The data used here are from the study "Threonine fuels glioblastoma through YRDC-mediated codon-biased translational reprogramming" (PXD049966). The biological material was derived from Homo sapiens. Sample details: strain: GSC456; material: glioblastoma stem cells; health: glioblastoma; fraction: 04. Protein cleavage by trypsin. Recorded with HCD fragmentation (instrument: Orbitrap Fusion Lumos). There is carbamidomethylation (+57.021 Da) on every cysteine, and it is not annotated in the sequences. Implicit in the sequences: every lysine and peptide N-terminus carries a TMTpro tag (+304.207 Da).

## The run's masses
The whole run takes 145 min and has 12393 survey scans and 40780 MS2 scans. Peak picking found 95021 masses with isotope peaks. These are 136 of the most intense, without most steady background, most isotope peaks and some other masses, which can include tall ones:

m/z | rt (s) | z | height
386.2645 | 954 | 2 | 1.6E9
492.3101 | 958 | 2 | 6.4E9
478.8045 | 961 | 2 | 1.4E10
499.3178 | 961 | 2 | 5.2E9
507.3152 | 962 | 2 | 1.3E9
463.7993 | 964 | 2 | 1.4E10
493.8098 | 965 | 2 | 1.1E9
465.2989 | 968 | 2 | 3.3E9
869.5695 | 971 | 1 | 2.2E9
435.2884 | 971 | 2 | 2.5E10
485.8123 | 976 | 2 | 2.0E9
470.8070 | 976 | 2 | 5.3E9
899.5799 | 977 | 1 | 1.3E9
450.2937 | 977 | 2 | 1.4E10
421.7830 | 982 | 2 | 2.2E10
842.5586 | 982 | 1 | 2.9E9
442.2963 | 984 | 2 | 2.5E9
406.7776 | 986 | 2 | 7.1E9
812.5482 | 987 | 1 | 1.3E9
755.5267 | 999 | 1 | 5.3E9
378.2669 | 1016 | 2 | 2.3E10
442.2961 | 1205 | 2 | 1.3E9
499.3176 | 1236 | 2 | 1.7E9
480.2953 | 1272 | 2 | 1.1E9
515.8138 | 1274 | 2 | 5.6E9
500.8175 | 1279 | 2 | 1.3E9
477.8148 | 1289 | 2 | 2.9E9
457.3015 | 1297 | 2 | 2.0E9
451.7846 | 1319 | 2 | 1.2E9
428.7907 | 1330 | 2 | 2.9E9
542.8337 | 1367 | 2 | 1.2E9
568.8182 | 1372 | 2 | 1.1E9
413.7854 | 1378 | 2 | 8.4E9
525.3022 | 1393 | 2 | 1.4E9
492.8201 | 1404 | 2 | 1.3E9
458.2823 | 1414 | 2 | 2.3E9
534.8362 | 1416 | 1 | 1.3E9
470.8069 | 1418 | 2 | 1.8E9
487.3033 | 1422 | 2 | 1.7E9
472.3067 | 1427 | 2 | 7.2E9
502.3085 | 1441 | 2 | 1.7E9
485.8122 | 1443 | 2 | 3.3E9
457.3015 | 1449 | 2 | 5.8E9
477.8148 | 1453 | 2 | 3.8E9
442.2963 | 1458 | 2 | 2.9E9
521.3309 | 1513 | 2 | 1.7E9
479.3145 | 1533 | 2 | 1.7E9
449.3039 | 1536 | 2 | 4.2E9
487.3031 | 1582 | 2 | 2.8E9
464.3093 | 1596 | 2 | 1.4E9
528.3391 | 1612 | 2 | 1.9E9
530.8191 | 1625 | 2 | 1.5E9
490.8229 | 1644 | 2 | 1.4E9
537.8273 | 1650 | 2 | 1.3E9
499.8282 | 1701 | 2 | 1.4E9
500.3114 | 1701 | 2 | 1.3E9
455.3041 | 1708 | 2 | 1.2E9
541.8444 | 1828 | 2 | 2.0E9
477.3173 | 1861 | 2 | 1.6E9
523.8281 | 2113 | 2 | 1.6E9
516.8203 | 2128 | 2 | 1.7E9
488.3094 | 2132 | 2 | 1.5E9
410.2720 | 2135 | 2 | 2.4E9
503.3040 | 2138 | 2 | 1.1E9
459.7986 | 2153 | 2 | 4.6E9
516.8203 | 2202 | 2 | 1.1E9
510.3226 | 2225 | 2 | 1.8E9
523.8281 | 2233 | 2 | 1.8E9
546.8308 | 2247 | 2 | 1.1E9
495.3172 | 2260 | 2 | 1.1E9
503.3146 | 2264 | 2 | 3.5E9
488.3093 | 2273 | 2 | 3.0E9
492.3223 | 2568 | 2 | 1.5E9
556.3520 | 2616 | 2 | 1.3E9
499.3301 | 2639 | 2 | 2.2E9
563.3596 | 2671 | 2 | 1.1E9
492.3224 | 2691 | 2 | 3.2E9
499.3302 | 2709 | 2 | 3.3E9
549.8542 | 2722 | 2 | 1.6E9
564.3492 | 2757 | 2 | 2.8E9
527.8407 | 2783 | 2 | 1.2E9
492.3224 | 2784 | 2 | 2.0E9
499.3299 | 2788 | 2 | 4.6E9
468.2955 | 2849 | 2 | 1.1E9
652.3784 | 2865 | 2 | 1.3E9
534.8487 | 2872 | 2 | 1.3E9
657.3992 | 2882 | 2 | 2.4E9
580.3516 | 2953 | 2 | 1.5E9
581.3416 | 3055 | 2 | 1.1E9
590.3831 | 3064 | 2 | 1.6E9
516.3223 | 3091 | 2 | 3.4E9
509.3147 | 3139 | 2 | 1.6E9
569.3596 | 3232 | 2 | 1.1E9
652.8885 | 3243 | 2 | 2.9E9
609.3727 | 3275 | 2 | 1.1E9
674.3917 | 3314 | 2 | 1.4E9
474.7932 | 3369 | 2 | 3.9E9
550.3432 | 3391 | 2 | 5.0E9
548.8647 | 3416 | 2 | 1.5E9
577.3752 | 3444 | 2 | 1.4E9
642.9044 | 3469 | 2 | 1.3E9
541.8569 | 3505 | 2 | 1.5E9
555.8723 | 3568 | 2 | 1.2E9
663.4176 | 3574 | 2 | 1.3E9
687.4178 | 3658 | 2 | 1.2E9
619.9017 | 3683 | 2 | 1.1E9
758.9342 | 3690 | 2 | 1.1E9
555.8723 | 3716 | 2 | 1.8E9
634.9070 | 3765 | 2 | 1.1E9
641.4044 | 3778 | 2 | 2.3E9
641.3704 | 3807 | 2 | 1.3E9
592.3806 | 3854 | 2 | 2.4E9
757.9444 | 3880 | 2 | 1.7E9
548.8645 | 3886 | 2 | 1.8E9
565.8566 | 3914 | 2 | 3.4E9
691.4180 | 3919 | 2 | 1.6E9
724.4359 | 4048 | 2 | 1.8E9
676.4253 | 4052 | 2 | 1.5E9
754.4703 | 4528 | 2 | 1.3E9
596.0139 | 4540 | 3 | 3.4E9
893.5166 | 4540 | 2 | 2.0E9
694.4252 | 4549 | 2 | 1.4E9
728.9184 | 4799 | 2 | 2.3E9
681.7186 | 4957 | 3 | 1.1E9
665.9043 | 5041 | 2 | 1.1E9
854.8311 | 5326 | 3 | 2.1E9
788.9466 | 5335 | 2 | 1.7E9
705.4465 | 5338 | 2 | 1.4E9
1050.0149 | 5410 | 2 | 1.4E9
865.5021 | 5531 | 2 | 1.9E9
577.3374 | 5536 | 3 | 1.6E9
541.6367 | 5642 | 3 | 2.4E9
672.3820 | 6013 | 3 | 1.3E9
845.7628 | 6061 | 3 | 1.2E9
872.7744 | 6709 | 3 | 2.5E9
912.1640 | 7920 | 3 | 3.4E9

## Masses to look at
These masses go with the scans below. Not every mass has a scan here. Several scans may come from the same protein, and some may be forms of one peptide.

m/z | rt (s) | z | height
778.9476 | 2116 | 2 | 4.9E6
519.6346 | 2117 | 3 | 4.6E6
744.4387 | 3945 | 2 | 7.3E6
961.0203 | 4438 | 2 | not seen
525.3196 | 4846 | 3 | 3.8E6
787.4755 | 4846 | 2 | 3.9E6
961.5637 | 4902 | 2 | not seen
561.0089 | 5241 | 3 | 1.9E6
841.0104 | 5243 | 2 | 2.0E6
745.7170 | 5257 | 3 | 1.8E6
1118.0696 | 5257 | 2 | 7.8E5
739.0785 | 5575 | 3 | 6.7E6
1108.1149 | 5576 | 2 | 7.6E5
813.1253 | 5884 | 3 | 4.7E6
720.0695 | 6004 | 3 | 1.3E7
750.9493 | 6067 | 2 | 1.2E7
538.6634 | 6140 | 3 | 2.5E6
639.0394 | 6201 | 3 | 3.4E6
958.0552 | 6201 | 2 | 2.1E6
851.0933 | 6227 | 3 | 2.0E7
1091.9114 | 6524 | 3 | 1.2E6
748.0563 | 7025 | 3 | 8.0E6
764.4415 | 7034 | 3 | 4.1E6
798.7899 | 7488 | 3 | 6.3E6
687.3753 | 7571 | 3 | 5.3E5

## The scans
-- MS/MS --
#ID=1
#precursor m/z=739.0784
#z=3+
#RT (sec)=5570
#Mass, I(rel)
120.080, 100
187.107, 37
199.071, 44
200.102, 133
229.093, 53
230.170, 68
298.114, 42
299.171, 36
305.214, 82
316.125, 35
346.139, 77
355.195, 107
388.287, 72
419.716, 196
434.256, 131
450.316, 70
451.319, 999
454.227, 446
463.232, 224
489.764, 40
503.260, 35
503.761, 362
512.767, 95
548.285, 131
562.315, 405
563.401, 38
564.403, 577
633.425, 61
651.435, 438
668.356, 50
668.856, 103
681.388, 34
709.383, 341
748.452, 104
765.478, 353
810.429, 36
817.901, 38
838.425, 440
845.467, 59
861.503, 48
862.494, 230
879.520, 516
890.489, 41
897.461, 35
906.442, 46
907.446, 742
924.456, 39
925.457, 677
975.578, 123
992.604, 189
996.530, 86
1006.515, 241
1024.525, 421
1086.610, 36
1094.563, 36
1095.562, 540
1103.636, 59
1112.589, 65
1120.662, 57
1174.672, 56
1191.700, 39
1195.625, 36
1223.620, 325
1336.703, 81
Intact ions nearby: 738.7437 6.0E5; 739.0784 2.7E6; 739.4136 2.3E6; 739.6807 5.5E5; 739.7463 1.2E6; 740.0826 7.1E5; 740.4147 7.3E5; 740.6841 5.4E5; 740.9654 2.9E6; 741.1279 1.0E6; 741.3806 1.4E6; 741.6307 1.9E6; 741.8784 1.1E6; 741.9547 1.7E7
What each peak is: 451.319 (y1); 564.403 (y2); 651.435 (y3); 765.478 (y4); 879.520 (y5); 992.604 (y6); 1120.662 (y7); 1191.700 (y8); 434.256 (b1); 562.315 (b2); 709.383 (b3); 838.425 (b4); 925.457 (b5); 1024.525 (b6); 1095.562 (b7); 1223.620 (b8); 1336.703 (b9); 633.425 (y3-H2O); 748.452 (y4-NH3); 861.503 (y5-H2O); 862.494 (y5-NH3); 975.578 (y6-NH3); 1103.636 (y7-NH3); 1174.672 (y8-NH3); 907.446 (b5-H2O); 1006.515 (b6-H2O); 681.388 (a3); 810.429 (a4); 897.461 (a5); 996.530 (a6); 1195.625 (a8); 187.107 (internal-SV); 200.102 (internal-AQ); 229.093 (internal-NN); 298.114 (internal-NNS-H2O); 299.171 (internal-VAQ); 316.125 (internal-NNS); 120.080 (immonium F); 305.214 (cleaved tag)
Best match: EQFESVAQLNNSLK
Estimated probability: 0.99
From: Nesprin-2 (SYNE2, Q8WXH0)

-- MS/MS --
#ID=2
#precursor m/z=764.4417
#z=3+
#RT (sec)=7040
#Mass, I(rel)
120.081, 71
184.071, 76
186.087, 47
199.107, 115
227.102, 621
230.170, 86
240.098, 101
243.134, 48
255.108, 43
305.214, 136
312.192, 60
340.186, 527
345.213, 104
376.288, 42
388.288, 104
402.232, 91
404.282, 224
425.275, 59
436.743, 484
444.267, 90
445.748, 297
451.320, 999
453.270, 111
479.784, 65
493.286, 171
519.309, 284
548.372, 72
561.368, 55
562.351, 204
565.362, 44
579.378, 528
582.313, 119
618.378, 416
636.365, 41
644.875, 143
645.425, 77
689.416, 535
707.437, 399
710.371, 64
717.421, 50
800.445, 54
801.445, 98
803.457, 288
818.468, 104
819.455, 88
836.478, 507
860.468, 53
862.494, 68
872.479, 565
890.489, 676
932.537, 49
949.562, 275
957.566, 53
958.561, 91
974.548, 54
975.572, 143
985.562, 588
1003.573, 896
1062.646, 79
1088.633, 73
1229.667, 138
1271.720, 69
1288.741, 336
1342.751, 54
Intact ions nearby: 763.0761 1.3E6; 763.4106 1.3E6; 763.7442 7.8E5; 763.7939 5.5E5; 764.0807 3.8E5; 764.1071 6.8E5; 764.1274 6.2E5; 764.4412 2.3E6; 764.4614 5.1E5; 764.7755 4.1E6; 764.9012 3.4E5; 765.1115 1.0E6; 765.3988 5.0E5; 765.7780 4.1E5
What each peak is: 451.320 (y1); 579.378 (y2); 707.437 (y3); 836.478 (y4); 949.562 (y5); 1062.646 (y6); 1288.741 (y8); 644.875 (y8++); 404.282 (b1); 519.309 (b2); 618.378 (b3); 689.416 (b4); 803.457 (b5); 890.489 (b6); 1003.573 (b7); 1229.667 (b9); 1342.751 (b10); 561.368 (y2-H2O); 562.351 (y2-NH3); 818.468 (y4-H2O); 819.455 (y4-NH3); 932.537 (y5-NH3); 1271.720 (y8-NH3); 636.365 (y8-NH3++); 872.479 (b6-H2O); 985.562 (b7-H2O); 376.288 (a1); 862.494 (a6); 975.572 (a7); 186.087 (internal-AN); 199.107 (internal-PE-CO); 227.102 (internal-PE); 243.134 (internal-EL); 340.186 (internal-LPE); 453.270 (internal-LPEL); 582.313 (internal-PELLE); 710.371 (internal-PELLEQ); 305.214 (cleaved tag)
Best match: VDVANSLPELLEQQK
Estimated probability: 0.99
From: Nesprin-2 (SYNE2, Q8WXH0)

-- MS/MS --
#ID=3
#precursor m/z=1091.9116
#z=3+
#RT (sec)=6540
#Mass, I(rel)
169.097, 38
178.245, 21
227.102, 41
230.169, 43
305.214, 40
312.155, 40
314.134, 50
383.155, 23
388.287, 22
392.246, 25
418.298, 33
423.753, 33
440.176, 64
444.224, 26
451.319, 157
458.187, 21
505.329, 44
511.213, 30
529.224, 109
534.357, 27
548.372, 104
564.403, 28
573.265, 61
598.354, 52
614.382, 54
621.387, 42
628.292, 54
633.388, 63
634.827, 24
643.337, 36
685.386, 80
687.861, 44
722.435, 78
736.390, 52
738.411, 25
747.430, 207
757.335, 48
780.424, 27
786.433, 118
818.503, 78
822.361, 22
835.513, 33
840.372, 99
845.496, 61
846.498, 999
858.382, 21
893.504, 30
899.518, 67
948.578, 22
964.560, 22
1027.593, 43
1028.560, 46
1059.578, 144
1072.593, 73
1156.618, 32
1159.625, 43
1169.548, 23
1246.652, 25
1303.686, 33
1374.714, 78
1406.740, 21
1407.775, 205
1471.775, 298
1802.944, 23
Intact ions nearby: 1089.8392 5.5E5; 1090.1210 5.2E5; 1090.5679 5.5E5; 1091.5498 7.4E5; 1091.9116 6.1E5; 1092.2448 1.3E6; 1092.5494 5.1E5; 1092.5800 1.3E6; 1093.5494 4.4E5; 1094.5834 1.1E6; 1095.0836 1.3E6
What each peak is: 451.319 (y1); 598.354 (y2); 685.386 (y3); 786.433 (y4); 899.518 (y5); 1028.560 (y6); 1156.618 (y7); 687.861 (y9++); 1471.775 (y10); 736.390 (y10++); 392.246 (b1); 505.329 (b2); 633.388 (b3); 747.430 (b4); 846.498 (b5); 1072.593 (b7); 1159.625 (b8); 1246.652 (b9); 1303.686 (b10); 1374.714 (b11); 1802.944 (b15); 534.357 (y2-CH4SO); 621.387 (y3-CH4SO); 722.435 (y4-CH4SO); 835.513 (y5-CH4SO); 964.560 (y6-CH4SO); 643.337 (y8-H2O++); 1407.775 (y10-CH4SO); 818.503 (a5); 169.097 (internal-PA); 227.102 (internal-PE); 314.134 (internal-PES); 444.224 (internal-PAFQ); 458.187 (internal-PESSG); 529.224 (internal-PESSGA); 573.265 (internal-PAFQE); 305.214 (cleaved tag)
Best match: SIQNVPESSGAVETVPAFQEITSM(+15.99)K
Estimated probability: 0.99
From: Nesprin-2 (SYNE2, Q8WXH0)

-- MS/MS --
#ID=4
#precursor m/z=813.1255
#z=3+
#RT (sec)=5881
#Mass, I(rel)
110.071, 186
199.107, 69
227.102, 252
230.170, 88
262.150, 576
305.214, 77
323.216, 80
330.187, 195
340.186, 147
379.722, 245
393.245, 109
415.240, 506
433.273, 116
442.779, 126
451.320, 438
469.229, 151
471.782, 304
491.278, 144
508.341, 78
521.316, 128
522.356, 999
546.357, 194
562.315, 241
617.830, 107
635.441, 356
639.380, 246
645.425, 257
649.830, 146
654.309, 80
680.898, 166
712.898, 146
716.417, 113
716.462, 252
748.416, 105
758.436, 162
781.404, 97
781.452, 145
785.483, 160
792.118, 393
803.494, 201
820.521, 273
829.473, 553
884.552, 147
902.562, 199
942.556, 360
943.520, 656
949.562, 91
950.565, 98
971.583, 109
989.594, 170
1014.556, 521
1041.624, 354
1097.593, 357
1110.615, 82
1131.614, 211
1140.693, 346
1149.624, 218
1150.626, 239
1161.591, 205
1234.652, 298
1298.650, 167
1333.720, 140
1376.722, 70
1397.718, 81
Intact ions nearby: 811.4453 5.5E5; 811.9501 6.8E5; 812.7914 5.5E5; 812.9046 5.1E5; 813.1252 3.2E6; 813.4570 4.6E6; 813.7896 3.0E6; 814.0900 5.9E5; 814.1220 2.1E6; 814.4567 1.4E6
What each peak is: 451.320 (y1); 522.356 (y2); 635.441 (y3); 820.521 (y5); 949.562 (y6); 433.273 (b1); 546.357 (b2); 645.425 (b3); 716.462 (b4); 803.494 (b5); 902.562 (b6); 989.594 (b7); 1149.624 (b8); 785.483 (b5-H2O); 884.552 (b6-H2O); 971.583 (b7-H2O); 1131.614 (b8-H2O); 340.186 (internal-PEL); 469.229 (internal-PELE); 654.309 (internal-PELEGQ); 305.214 (cleaved tag); 950.565 (y6 isotope); 1150.626 (b8 isotope)
Best match: QLVASVSCPELEGQIAK
Estimated probability: 0.99
From: Nesprin-2 (SYNE2, Q8WXH0)

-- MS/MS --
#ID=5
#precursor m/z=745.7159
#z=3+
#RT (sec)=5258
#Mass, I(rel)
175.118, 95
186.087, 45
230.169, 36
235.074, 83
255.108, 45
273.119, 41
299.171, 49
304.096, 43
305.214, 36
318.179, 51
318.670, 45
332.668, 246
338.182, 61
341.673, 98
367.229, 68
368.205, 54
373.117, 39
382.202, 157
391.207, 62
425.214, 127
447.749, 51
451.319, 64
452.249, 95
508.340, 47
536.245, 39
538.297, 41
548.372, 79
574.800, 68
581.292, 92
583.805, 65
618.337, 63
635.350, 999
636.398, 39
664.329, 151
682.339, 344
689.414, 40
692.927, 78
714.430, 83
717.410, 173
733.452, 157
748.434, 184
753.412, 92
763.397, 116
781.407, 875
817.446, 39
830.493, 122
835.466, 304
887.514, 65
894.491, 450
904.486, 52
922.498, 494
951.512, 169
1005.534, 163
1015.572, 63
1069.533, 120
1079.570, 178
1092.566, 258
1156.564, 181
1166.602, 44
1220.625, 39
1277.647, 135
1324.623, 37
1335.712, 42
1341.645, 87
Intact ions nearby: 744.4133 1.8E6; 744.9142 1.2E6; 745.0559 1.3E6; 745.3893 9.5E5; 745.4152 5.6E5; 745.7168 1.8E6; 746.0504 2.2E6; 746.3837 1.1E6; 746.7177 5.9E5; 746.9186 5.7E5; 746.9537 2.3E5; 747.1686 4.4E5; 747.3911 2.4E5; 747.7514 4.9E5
What each peak is: 175.118 (y1); 338.182 (y2); 425.214 (y3); 538.297 (y4); 635.350 (y5); 318.179 (y5++); 748.434 (y6); 835.466 (y7); 922.498 (y8); 1069.533 (y9); 1156.564 (y10); 1341.645 (y12); 452.249 (b1); 581.292 (b2); 682.339 (b3); 781.407 (b4); 894.491 (b5); 951.512 (b6); 1079.570 (b7); 1166.602 (b8); 904.486 (y8-H2O); 1005.534 (y9-CH4SO); 1092.566 (y10-CH4SO); 1220.625 (y11-CH4SO); 1277.647 (y12-CH4SO); 1324.623 (y12-NH3); 618.337 (b3-CH4SO); 664.329 (b3-H2O); 717.410 (b4-CH4SO); 763.397 (b4-H2O); 830.493 (b5-CH4SO); 887.514 (b6-CH4SO); 1015.572 (b7-CH4SO); 753.412 (a4); 186.087 (internal-GQ); 235.074 (internal-SM(+15.99)); 255.108 (internal-GQS-H2O); 273.119 (internal-GQS); 299.171 (internal-LGQ); 305.214 (cleaved tag)
Best match: M(+15.99)ETVLGQSM(+15.99)SSLPLSYR
Estimated probability: 0.99
From: Nesprin-2 (SYNE2, Q8WXH0)

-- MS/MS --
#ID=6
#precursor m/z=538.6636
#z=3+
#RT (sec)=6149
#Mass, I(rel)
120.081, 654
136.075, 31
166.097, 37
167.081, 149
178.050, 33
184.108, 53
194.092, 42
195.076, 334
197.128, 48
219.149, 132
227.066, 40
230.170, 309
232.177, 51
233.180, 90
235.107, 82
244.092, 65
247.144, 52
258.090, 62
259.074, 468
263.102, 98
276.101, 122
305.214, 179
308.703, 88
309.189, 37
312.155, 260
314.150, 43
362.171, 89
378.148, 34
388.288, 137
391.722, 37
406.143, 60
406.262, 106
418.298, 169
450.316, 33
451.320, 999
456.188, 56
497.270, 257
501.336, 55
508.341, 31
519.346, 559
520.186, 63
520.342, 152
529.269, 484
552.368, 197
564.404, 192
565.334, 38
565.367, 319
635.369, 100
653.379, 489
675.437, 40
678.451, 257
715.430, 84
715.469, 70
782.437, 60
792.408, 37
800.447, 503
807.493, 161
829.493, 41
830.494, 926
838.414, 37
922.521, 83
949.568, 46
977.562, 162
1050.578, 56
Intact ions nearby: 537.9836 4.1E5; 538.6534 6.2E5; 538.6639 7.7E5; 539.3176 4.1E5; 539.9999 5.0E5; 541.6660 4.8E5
What each peak is: 451.320 (y1); 564.404 (y2); 418.298 (b1); 565.367 (b2); 678.451 (b3); 807.493 (b4); 922.521 (b5); 1050.578 (b6); 675.437 (y3-NH3); 120.081 (immonium F); 305.214 (cleaved tag)
Best match: LFLEDQLK
Estimated probability: 0.99
From: Nesprin-2 (SYNE2, Q8WXH0)

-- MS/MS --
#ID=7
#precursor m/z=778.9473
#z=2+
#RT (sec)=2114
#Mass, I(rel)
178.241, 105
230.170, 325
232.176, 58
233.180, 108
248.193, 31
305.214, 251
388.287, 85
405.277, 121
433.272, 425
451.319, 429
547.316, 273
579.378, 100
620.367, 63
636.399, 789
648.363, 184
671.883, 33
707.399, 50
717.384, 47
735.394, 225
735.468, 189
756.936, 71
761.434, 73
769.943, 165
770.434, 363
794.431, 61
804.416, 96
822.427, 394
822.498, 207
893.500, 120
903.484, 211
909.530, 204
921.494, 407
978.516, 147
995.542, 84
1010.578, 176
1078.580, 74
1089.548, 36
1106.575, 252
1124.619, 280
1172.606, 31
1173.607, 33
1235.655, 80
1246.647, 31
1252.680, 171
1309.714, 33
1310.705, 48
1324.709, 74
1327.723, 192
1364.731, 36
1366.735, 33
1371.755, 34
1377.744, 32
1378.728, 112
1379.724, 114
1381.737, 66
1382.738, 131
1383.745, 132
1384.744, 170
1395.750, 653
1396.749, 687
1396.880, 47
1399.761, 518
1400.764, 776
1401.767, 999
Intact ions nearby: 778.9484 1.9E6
What each peak is: 451.319 (y1); 579.378 (y2); 636.399 (y3); 735.468 (y4); 822.498 (y5); 909.530 (y6); 1010.578 (y7); 1124.619 (y8); 433.272 (b1); 547.316 (b2); 648.363 (b3); 735.394 (b4); 822.427 (b5); 921.494 (b6); 978.516 (b7); 1106.575 (b8); 717.384 (b4-H2O); 804.416 (b5-H2O); 903.484 (b6-H2O); 1089.548 (b8-NH3); 405.277 (a1); 620.367 (a3); 707.399 (a4); 794.431 (a5); 893.500 (a6); 1078.580 (a8); 769.943 (precursor-H2O++); 770.434 (precursor-NH3++); 305.214 (cleaved tag)
Best match: QNTSSVGQK
Estimated probability: 0.99
From: Nesprin-2 (SYNE2, Q8WXH0)

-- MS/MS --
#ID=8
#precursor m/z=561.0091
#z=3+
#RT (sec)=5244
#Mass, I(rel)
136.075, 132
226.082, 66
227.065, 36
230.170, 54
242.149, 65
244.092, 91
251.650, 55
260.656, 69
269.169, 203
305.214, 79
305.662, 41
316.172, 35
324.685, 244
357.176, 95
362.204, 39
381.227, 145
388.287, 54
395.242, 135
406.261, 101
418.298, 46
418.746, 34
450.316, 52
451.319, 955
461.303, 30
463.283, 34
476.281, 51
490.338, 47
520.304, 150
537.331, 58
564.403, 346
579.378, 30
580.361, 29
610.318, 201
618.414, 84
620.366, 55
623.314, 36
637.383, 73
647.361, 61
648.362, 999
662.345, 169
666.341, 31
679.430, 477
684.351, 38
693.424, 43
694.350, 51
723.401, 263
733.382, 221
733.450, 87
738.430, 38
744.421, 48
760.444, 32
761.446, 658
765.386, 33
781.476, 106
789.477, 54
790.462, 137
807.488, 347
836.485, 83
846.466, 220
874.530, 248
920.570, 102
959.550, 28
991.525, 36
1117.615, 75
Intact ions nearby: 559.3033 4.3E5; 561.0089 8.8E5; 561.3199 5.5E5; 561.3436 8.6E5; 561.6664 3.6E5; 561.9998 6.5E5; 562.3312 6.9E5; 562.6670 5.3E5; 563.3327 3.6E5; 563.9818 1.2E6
What each peak is: 451.319 (y1); 564.403 (y2); 679.430 (y3); 807.488 (y4); 920.570 (y5); 406.261 (b1); 520.304 (b2); 648.362 (b3); 761.446 (b4); 874.530 (b5); 1117.615 (b7); 789.477 (y4-H2O); 790.462 (y4-NH3); 395.242 (y4-H2O++); 744.421 (b4-NH3); 620.366 (a3); 733.450 (a4); 242.149 (internal-QL); 244.092 (internal-QD); 357.176 (internal-LQD); 305.214 (cleaved tag)
Best match: TNQLLQDIK
Estimated probability: 0.99
From: Nesprin-2 (SYNE2, Q8WXH0)

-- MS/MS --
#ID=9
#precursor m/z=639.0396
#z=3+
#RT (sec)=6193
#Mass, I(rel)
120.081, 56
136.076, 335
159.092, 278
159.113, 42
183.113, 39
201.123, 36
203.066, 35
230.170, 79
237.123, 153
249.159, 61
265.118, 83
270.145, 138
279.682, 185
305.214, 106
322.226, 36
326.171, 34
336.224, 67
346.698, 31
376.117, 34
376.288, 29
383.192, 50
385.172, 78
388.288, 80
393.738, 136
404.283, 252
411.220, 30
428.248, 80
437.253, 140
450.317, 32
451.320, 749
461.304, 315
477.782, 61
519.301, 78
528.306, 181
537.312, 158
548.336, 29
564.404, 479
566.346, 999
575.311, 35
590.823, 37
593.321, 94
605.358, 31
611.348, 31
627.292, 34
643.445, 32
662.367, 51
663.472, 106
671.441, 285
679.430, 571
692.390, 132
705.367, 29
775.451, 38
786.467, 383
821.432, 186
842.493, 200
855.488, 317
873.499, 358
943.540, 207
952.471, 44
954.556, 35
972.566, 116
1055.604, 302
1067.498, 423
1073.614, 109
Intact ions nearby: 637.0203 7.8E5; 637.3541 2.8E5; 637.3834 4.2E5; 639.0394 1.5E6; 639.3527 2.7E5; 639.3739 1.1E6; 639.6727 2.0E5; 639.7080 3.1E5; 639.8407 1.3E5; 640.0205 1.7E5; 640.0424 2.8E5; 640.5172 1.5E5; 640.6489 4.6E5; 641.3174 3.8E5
What each peak is: 451.320 (y1); 566.346 (y2); 679.430 (y3); 842.493 (y4); 943.540 (y5); 404.283 (b1); 461.304 (b2); 671.441 (b4); 786.467 (b5); 873.499 (b6); 972.566 (b7); 1073.614 (b8); 548.336 (y2-H2O); 855.488 (b6-H2O); 954.556 (b7-H2O); 1055.604 (b8-H2O); 376.288 (a1); 643.445 (a4); 183.113 (internal-VT-H2O); 201.123 (internal-VT); 203.066 (internal-DS); 237.123 (internal-TY-CO); 265.118 (internal-TY); 326.171 (internal-PLD); 383.192 (internal-GPLD); 136.076 (immonium Y); 305.214 (cleaved tag)
Best match: VGPLDSVTYLDK
Estimated probability: 0.99
From: Nesprin-2 (SYNE2, Q8WXH0)
Probably mixed in: SNSVEMDWVLK, 3+, precursor 639.35. Ions: 564.404 (y2); 593.321 (b3); 663.472 (y3); 692.390 (b4); 821.432 (b5); 952.471 (b6); 1067.498 (b7)

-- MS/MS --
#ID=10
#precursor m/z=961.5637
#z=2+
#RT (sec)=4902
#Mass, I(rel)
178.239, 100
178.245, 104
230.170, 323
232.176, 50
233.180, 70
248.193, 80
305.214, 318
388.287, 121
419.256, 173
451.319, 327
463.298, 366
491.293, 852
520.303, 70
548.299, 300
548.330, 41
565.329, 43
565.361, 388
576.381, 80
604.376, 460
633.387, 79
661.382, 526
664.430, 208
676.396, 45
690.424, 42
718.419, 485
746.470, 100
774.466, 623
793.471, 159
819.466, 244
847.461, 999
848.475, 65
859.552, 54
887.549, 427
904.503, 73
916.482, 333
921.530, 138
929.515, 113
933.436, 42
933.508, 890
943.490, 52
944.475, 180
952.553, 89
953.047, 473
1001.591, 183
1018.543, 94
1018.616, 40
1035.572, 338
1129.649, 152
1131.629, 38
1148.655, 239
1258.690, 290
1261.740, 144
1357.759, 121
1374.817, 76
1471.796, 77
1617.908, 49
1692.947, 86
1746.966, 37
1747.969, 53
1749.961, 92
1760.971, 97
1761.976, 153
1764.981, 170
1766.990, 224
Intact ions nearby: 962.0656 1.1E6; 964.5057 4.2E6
What each peak is: 451.319 (y1); 565.361 (y2); 664.430 (y3); 793.471 (y4); 921.530 (y5); 1035.572 (y6); 1148.655 (y7); 1261.740 (y8); 1374.817 (y9); 419.256 (b1); 548.299 (b2); 661.382 (b3); 774.466 (b4); 887.549 (b5); 1001.591 (b6); 1129.649 (b7); 1258.690 (b8); 1357.759 (b9); 1471.796 (b10); 548.330 (y2-NH3); 904.503 (y5-NH3); 1018.543 (y6-NH3); 1131.629 (y7-NH3); 520.303 (a2); 633.387 (a3); 746.470 (a4); 859.552 (a5); 952.553 (precursor-H2O++); 953.047 (precursor-NH3++); 305.214 (cleaved tag)
Best match: NELLLNQEVNK
Estimated probability: 0.99
From: Nesprin-2 (SYNE2, Q8WXH0)

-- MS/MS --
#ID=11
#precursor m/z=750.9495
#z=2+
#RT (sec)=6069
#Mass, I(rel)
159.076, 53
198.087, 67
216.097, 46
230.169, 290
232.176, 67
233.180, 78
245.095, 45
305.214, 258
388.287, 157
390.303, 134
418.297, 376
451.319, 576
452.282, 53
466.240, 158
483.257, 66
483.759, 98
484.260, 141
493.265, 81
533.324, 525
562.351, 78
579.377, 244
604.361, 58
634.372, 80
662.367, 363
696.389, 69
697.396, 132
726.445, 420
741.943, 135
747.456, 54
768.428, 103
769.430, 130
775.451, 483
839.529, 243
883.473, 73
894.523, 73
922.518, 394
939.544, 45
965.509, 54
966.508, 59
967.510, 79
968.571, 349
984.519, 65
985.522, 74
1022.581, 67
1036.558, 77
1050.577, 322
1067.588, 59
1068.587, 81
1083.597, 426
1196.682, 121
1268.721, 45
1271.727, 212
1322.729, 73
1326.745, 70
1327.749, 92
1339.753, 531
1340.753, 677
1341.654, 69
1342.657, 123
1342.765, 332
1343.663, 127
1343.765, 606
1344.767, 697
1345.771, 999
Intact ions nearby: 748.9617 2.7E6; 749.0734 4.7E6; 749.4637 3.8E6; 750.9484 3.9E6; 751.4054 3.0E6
What each peak is: 451.319 (y1); 579.377 (y2); 726.445 (y3); 839.529 (y4); 968.571 (y5); 1083.597 (y6); 418.297 (b1); 533.324 (b2); 662.367 (b3); 775.451 (b4); 922.518 (b5); 1050.577 (b6); 562.351 (y2-NH3); 390.303 (a1); 634.372 (a3); 747.456 (a4); 894.523 (a5); 1022.581 (a6); 741.943 (precursor-H2O++); 305.214 (cleaved tag)
Best match: IDELFQK
Estimated probability: 0.99
From: Nesprin-2 (SYNE2, Q8WXH0)

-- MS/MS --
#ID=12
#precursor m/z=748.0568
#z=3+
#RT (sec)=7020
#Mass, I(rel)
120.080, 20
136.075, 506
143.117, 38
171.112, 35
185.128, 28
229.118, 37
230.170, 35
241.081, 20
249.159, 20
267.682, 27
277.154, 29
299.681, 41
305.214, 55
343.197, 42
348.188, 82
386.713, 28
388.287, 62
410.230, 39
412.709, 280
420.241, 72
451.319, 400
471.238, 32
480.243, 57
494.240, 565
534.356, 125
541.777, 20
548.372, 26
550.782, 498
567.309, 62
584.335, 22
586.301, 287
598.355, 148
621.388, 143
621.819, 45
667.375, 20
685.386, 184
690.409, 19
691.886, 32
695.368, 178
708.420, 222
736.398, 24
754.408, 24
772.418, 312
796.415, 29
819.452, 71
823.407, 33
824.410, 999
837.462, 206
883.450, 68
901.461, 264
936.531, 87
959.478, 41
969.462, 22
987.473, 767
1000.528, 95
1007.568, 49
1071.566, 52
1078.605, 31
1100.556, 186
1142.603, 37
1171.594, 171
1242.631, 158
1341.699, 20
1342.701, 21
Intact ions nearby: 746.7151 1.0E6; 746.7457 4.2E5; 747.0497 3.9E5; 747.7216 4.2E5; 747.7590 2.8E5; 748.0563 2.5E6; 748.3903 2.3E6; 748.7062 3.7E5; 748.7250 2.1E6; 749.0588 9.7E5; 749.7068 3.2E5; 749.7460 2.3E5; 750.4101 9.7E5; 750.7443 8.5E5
What each peak is: 451.319 (y1); 598.355 (y2); 299.681 (y2++); 685.386 (y3); 343.197 (y3++); 772.418 (y4); 386.713 (y4++); 901.461 (y5); 1000.528 (y6); 1071.566 (y7); 1142.603 (y8); 420.241 (b1); 567.309 (b2); 695.368 (b3); 824.410 (b4); 987.473 (b5); 1100.556 (b6); 1171.594 (b7); 1242.631 (b8); 1341.699 (b9); 534.356 (y2-CH4SO); 267.682 (y2-CH4SO++); 621.388 (y3-CH4SO); 708.420 (y4-CH4SO); 754.408 (y4-H2O); 837.462 (y5-CH4SO); 883.450 (y5-H2O); 936.531 (y6-CH4SO); 1007.568 (y7-CH4SO); 1078.605 (y8-CH4SO); 969.462 (b5-H2O); 667.375 (a3); 796.415 (a4); 959.478 (a5); 143.117 (internal-AV-CO); 171.112 (internal-AV); 185.128 (internal-LA); 229.118 (internal-VE); 249.159 (internal-YL-CO); 277.154 (internal-YL); 120.080 (immonium F); 136.075 (immonium Y); 305.214 (cleaved tag); 1342.701 (b9 isotope)
Best match: DFQEYLAAVESSM(+15.99)K
Estimated probability: 0.99
From: Nesprin-2 (SYNE2, Q8WXH0)

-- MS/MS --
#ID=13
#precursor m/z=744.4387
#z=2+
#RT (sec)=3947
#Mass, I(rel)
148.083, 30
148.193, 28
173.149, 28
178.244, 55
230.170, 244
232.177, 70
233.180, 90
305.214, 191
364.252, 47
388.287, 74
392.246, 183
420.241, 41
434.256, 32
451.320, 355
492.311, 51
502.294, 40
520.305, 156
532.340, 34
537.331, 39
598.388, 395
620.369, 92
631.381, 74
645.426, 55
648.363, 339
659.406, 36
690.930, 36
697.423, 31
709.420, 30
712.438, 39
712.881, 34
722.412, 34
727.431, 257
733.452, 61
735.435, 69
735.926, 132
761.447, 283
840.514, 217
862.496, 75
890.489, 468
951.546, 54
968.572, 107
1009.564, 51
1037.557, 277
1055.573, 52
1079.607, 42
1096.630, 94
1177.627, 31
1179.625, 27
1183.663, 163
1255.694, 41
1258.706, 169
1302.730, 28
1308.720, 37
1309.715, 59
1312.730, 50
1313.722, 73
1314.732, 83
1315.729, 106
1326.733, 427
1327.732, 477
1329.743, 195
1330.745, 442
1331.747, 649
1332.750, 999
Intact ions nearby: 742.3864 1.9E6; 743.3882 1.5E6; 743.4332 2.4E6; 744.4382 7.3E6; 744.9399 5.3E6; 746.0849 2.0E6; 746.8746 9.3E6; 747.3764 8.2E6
What each peak is: 451.320 (y1); 598.388 (y2); 727.431 (y3); 840.514 (y4); 968.572 (y5); 1096.630 (y6); 392.246 (b1); 520.305 (b2); 648.363 (b3); 761.447 (b4); 890.489 (b5); 1037.557 (b6); 709.420 (y3-H2O); 951.546 (y5-NH3); 1079.607 (y6-NH3); 502.294 (b2-H2O); 364.252 (a1); 492.311 (a2); 620.369 (a3); 733.452 (a4); 862.496 (a5); 1009.564 (a6); 735.435 (precursor-H2O++); 735.926 (precursor-NH3++); 305.214 (cleaved tag)
Best match: SQQLEFK
Estimated probability: 0.99
From: Nesprin-2 (SYNE2, Q8WXH0)

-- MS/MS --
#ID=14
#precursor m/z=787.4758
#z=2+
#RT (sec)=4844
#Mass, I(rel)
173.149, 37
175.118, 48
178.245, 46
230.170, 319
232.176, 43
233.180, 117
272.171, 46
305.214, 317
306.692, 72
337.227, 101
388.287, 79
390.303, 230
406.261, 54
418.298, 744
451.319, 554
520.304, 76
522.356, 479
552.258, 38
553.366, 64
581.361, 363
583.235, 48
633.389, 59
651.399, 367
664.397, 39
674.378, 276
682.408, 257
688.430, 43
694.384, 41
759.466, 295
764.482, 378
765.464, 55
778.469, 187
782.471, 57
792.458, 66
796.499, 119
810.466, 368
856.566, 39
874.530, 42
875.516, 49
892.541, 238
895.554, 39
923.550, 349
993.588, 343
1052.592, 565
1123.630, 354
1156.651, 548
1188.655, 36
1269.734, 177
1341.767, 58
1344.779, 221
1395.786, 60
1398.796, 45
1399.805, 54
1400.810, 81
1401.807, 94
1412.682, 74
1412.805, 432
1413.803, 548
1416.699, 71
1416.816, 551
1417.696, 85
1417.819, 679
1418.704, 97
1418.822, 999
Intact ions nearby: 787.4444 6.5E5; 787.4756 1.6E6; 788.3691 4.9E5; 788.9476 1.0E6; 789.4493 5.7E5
What each peak is: 451.319 (y1); 522.356 (y2); 651.399 (y3); 764.482 (y4); 892.541 (y5); 993.588 (y6); 1156.651 (y7); 418.298 (b1); 581.361 (b2); 682.408 (b3); 810.466 (b4); 923.550 (b5); 1052.592 (b6); 1123.630 (b7); 633.389 (y3-H2O); 874.530 (y5-H2O); 875.516 (y5-NH3); 664.397 (b3-H2O); 792.458 (b4-H2O); 390.303 (a1); 553.366 (a2); 782.471 (a4); 895.554 (a5); 778.469 (precursor-H2O++); 305.214 (cleaved tag)
Best match: LYTQLEAK
Estimated probability: 0.99
From: Nesprin-2 (SYNE2, Q8WXH0)

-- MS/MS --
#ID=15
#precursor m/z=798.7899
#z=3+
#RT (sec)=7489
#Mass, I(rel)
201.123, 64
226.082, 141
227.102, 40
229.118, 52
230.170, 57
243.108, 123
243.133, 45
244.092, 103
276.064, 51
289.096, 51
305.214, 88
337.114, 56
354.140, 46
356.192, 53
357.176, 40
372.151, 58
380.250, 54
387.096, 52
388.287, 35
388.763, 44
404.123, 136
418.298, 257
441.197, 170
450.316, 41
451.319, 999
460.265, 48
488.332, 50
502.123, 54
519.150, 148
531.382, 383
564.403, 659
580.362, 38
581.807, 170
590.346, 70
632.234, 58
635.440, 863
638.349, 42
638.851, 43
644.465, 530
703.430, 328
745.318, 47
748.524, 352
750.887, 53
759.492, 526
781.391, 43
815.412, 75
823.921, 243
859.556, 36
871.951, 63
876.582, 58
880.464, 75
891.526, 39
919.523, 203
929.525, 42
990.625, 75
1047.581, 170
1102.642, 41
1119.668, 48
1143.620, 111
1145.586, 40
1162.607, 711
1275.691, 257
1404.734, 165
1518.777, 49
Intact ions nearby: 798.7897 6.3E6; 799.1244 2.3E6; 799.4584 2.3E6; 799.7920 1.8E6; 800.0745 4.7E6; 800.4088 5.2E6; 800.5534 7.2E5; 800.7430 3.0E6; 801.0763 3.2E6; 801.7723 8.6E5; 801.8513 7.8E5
What each peak is: 451.319 (y1); 564.403 (y2); 635.440 (y3); 748.524 (y4); 876.582 (y5); 990.625 (y6); 1119.668 (y7); 418.298 (b1); 531.382 (b2); 644.465 (b3); 759.492 (b4); 919.523 (b5); 1047.581 (b6); 1162.607 (b7); 1275.691 (b8); 1404.734 (b9); 1518.777 (b10); 859.556 (y5-NH3); 1102.642 (y7-NH3); 1145.586 (b7-NH3); 891.526 (a5); 201.123 (internal-LD-CO); 229.118 (internal-LD); 243.108 (internal-NQ); 243.133 (internal-IE); 244.092 (internal-QD); 276.064 (internal-DC); 289.096 (internal-CQ); 354.140 (internal-ENQ-H2O); 356.192 (internal-NQL); 357.176 (internal-QDI); 372.151 (internal-ENQ); 404.123 (internal-DCQ); 519.150 (internal-DCQD); 305.214 (cleaved tag)
Best match: LLLDCQDIENQLAIK
Estimated probability: 0.99
From: Nesprin-2 (SYNE2, Q8WXH0)

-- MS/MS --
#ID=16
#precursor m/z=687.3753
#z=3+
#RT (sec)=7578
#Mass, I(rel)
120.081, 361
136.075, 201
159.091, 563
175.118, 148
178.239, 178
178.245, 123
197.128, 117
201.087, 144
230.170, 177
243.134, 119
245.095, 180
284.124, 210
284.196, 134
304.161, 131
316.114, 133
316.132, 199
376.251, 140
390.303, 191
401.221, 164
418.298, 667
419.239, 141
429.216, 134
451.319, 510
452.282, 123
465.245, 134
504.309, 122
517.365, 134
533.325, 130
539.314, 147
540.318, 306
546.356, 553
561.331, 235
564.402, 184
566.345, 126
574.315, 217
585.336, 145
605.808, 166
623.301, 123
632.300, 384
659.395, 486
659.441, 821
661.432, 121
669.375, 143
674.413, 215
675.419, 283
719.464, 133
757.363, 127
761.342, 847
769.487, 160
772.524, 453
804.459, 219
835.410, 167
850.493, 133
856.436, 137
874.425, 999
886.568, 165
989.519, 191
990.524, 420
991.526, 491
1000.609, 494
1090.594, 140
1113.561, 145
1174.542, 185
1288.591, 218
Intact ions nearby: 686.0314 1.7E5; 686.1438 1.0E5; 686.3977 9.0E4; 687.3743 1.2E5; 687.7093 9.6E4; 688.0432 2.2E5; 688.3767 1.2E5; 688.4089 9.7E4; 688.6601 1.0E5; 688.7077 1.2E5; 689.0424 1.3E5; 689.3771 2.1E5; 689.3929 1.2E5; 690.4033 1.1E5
What each peak is: 175.118 (y1); 304.161 (y2); 632.300 (y5); 761.342 (y6); 874.425 (y7); 1174.542 (y9); 1288.591 (y10); 418.298 (b1); 546.356 (b2); 659.441 (b3); 772.524 (b4); 886.568 (b5); 1000.609 (b6); 390.303 (a1); 201.087 (internal-EA); 243.134 (internal-LE); 429.216 (internal-WLE); 159.091 (immonium W)
Best match: IQILNNWLEAQEER
Estimated probability: 0.99
From: Nesprin-2 (SYNE2, Q8WXH0)

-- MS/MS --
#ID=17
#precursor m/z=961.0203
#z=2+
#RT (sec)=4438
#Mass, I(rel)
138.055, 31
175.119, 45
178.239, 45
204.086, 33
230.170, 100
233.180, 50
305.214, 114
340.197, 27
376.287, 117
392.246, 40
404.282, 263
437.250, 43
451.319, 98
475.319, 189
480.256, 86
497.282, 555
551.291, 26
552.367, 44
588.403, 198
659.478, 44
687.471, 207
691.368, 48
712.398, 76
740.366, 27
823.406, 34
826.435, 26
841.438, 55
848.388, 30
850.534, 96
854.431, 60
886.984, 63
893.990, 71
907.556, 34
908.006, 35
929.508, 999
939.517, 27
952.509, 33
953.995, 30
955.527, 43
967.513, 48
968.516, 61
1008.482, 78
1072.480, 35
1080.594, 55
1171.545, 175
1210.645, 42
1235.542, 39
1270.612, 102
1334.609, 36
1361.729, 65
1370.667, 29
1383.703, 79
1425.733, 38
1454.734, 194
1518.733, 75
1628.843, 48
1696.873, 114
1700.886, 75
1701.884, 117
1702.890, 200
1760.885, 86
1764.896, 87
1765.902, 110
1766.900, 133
What each peak is: 451.319 (y1); 552.367 (y2); 712.398 (y3); 841.438 (y4); 392.246 (b1); 691.368 (b4); 854.431 (b5); 967.513 (b6); 1080.594 (b7); 826.435 (a5); 939.517 (a6); 952.509 (precursor-NH3++); 305.214 (cleaved tag)
Best match: SQGNYLLECTK
Estimated probability: 0.90
From: Nesprin-2 (SYNE2, Q8WXH0)

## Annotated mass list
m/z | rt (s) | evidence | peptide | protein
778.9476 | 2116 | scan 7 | QNTSSVGQK | SYNE2
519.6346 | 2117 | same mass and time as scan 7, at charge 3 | QNTSSVGQK | SYNE2
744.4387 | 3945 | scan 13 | SQQLEFK | SYNE2
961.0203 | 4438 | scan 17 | SQGNYLLECTK | SYNE2
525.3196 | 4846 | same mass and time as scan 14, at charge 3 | LYTQLEAK | SYNE2
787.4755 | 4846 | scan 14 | LYTQLEAK | SYNE2
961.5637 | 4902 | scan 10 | NELLLNQEVNK | SYNE2
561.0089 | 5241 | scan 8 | TNQLLQDIK | SYNE2
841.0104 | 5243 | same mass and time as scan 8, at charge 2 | TNQLLQDIK | SYNE2
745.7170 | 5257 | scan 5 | M(+15.99)ETVLGQSM(+15.99)SSLPLSYR | SYNE2
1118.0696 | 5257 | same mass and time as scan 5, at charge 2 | M(+15.99)ETVLGQSM(+15.99)SSLPLSYR | SYNE2
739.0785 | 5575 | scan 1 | EQFESVAQLNNSLK | SYNE2
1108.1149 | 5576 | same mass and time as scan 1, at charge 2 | EQFESVAQLNNSLK | SYNE2
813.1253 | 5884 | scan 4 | QLVASVSCPELEGQIAK | SYNE2
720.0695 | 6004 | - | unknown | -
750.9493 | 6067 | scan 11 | IDELFQK | SYNE2
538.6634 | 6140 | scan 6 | LFLEDQLK | SYNE2
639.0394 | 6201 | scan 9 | VGPLDSVTYLDK | SYNE2
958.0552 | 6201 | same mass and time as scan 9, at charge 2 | VGPLDSVTYLDK | SYNE2
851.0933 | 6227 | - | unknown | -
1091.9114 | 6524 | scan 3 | SIQNVPESSGAVETVPAFQEITSM(+15.99)K | SYNE2
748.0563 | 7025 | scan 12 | DFQEYLAAVESSM(+15.99)K | SYNE2
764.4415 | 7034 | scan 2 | VDVANSLPELLEQQK | SYNE2
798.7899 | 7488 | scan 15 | LLLDCQDIENQLAIK | SYNE2
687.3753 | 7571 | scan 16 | IQILNNWLEAQEER | SYNE2

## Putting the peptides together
- Scans 1, 2, 3, 4, 5, 6, 7, 8, 9, 10, 11, 12, 13, 14, 15, 16 and 17: 17 peptides of Nesprin-2 (SYNE2, Q8WXH0). These scans cover residues 1988-2001, 2204-2214, 2318-2326, 2461-2468, 2524-2537, 2548-2559, 2826-2832, 2911-2918, 2965-2975, 3378-3394, 3537-3561, 3970-3978, 4904-4920, 5179-5192, 5208-5222, 5251-5257 and 5618-5632 of its 6885 residues.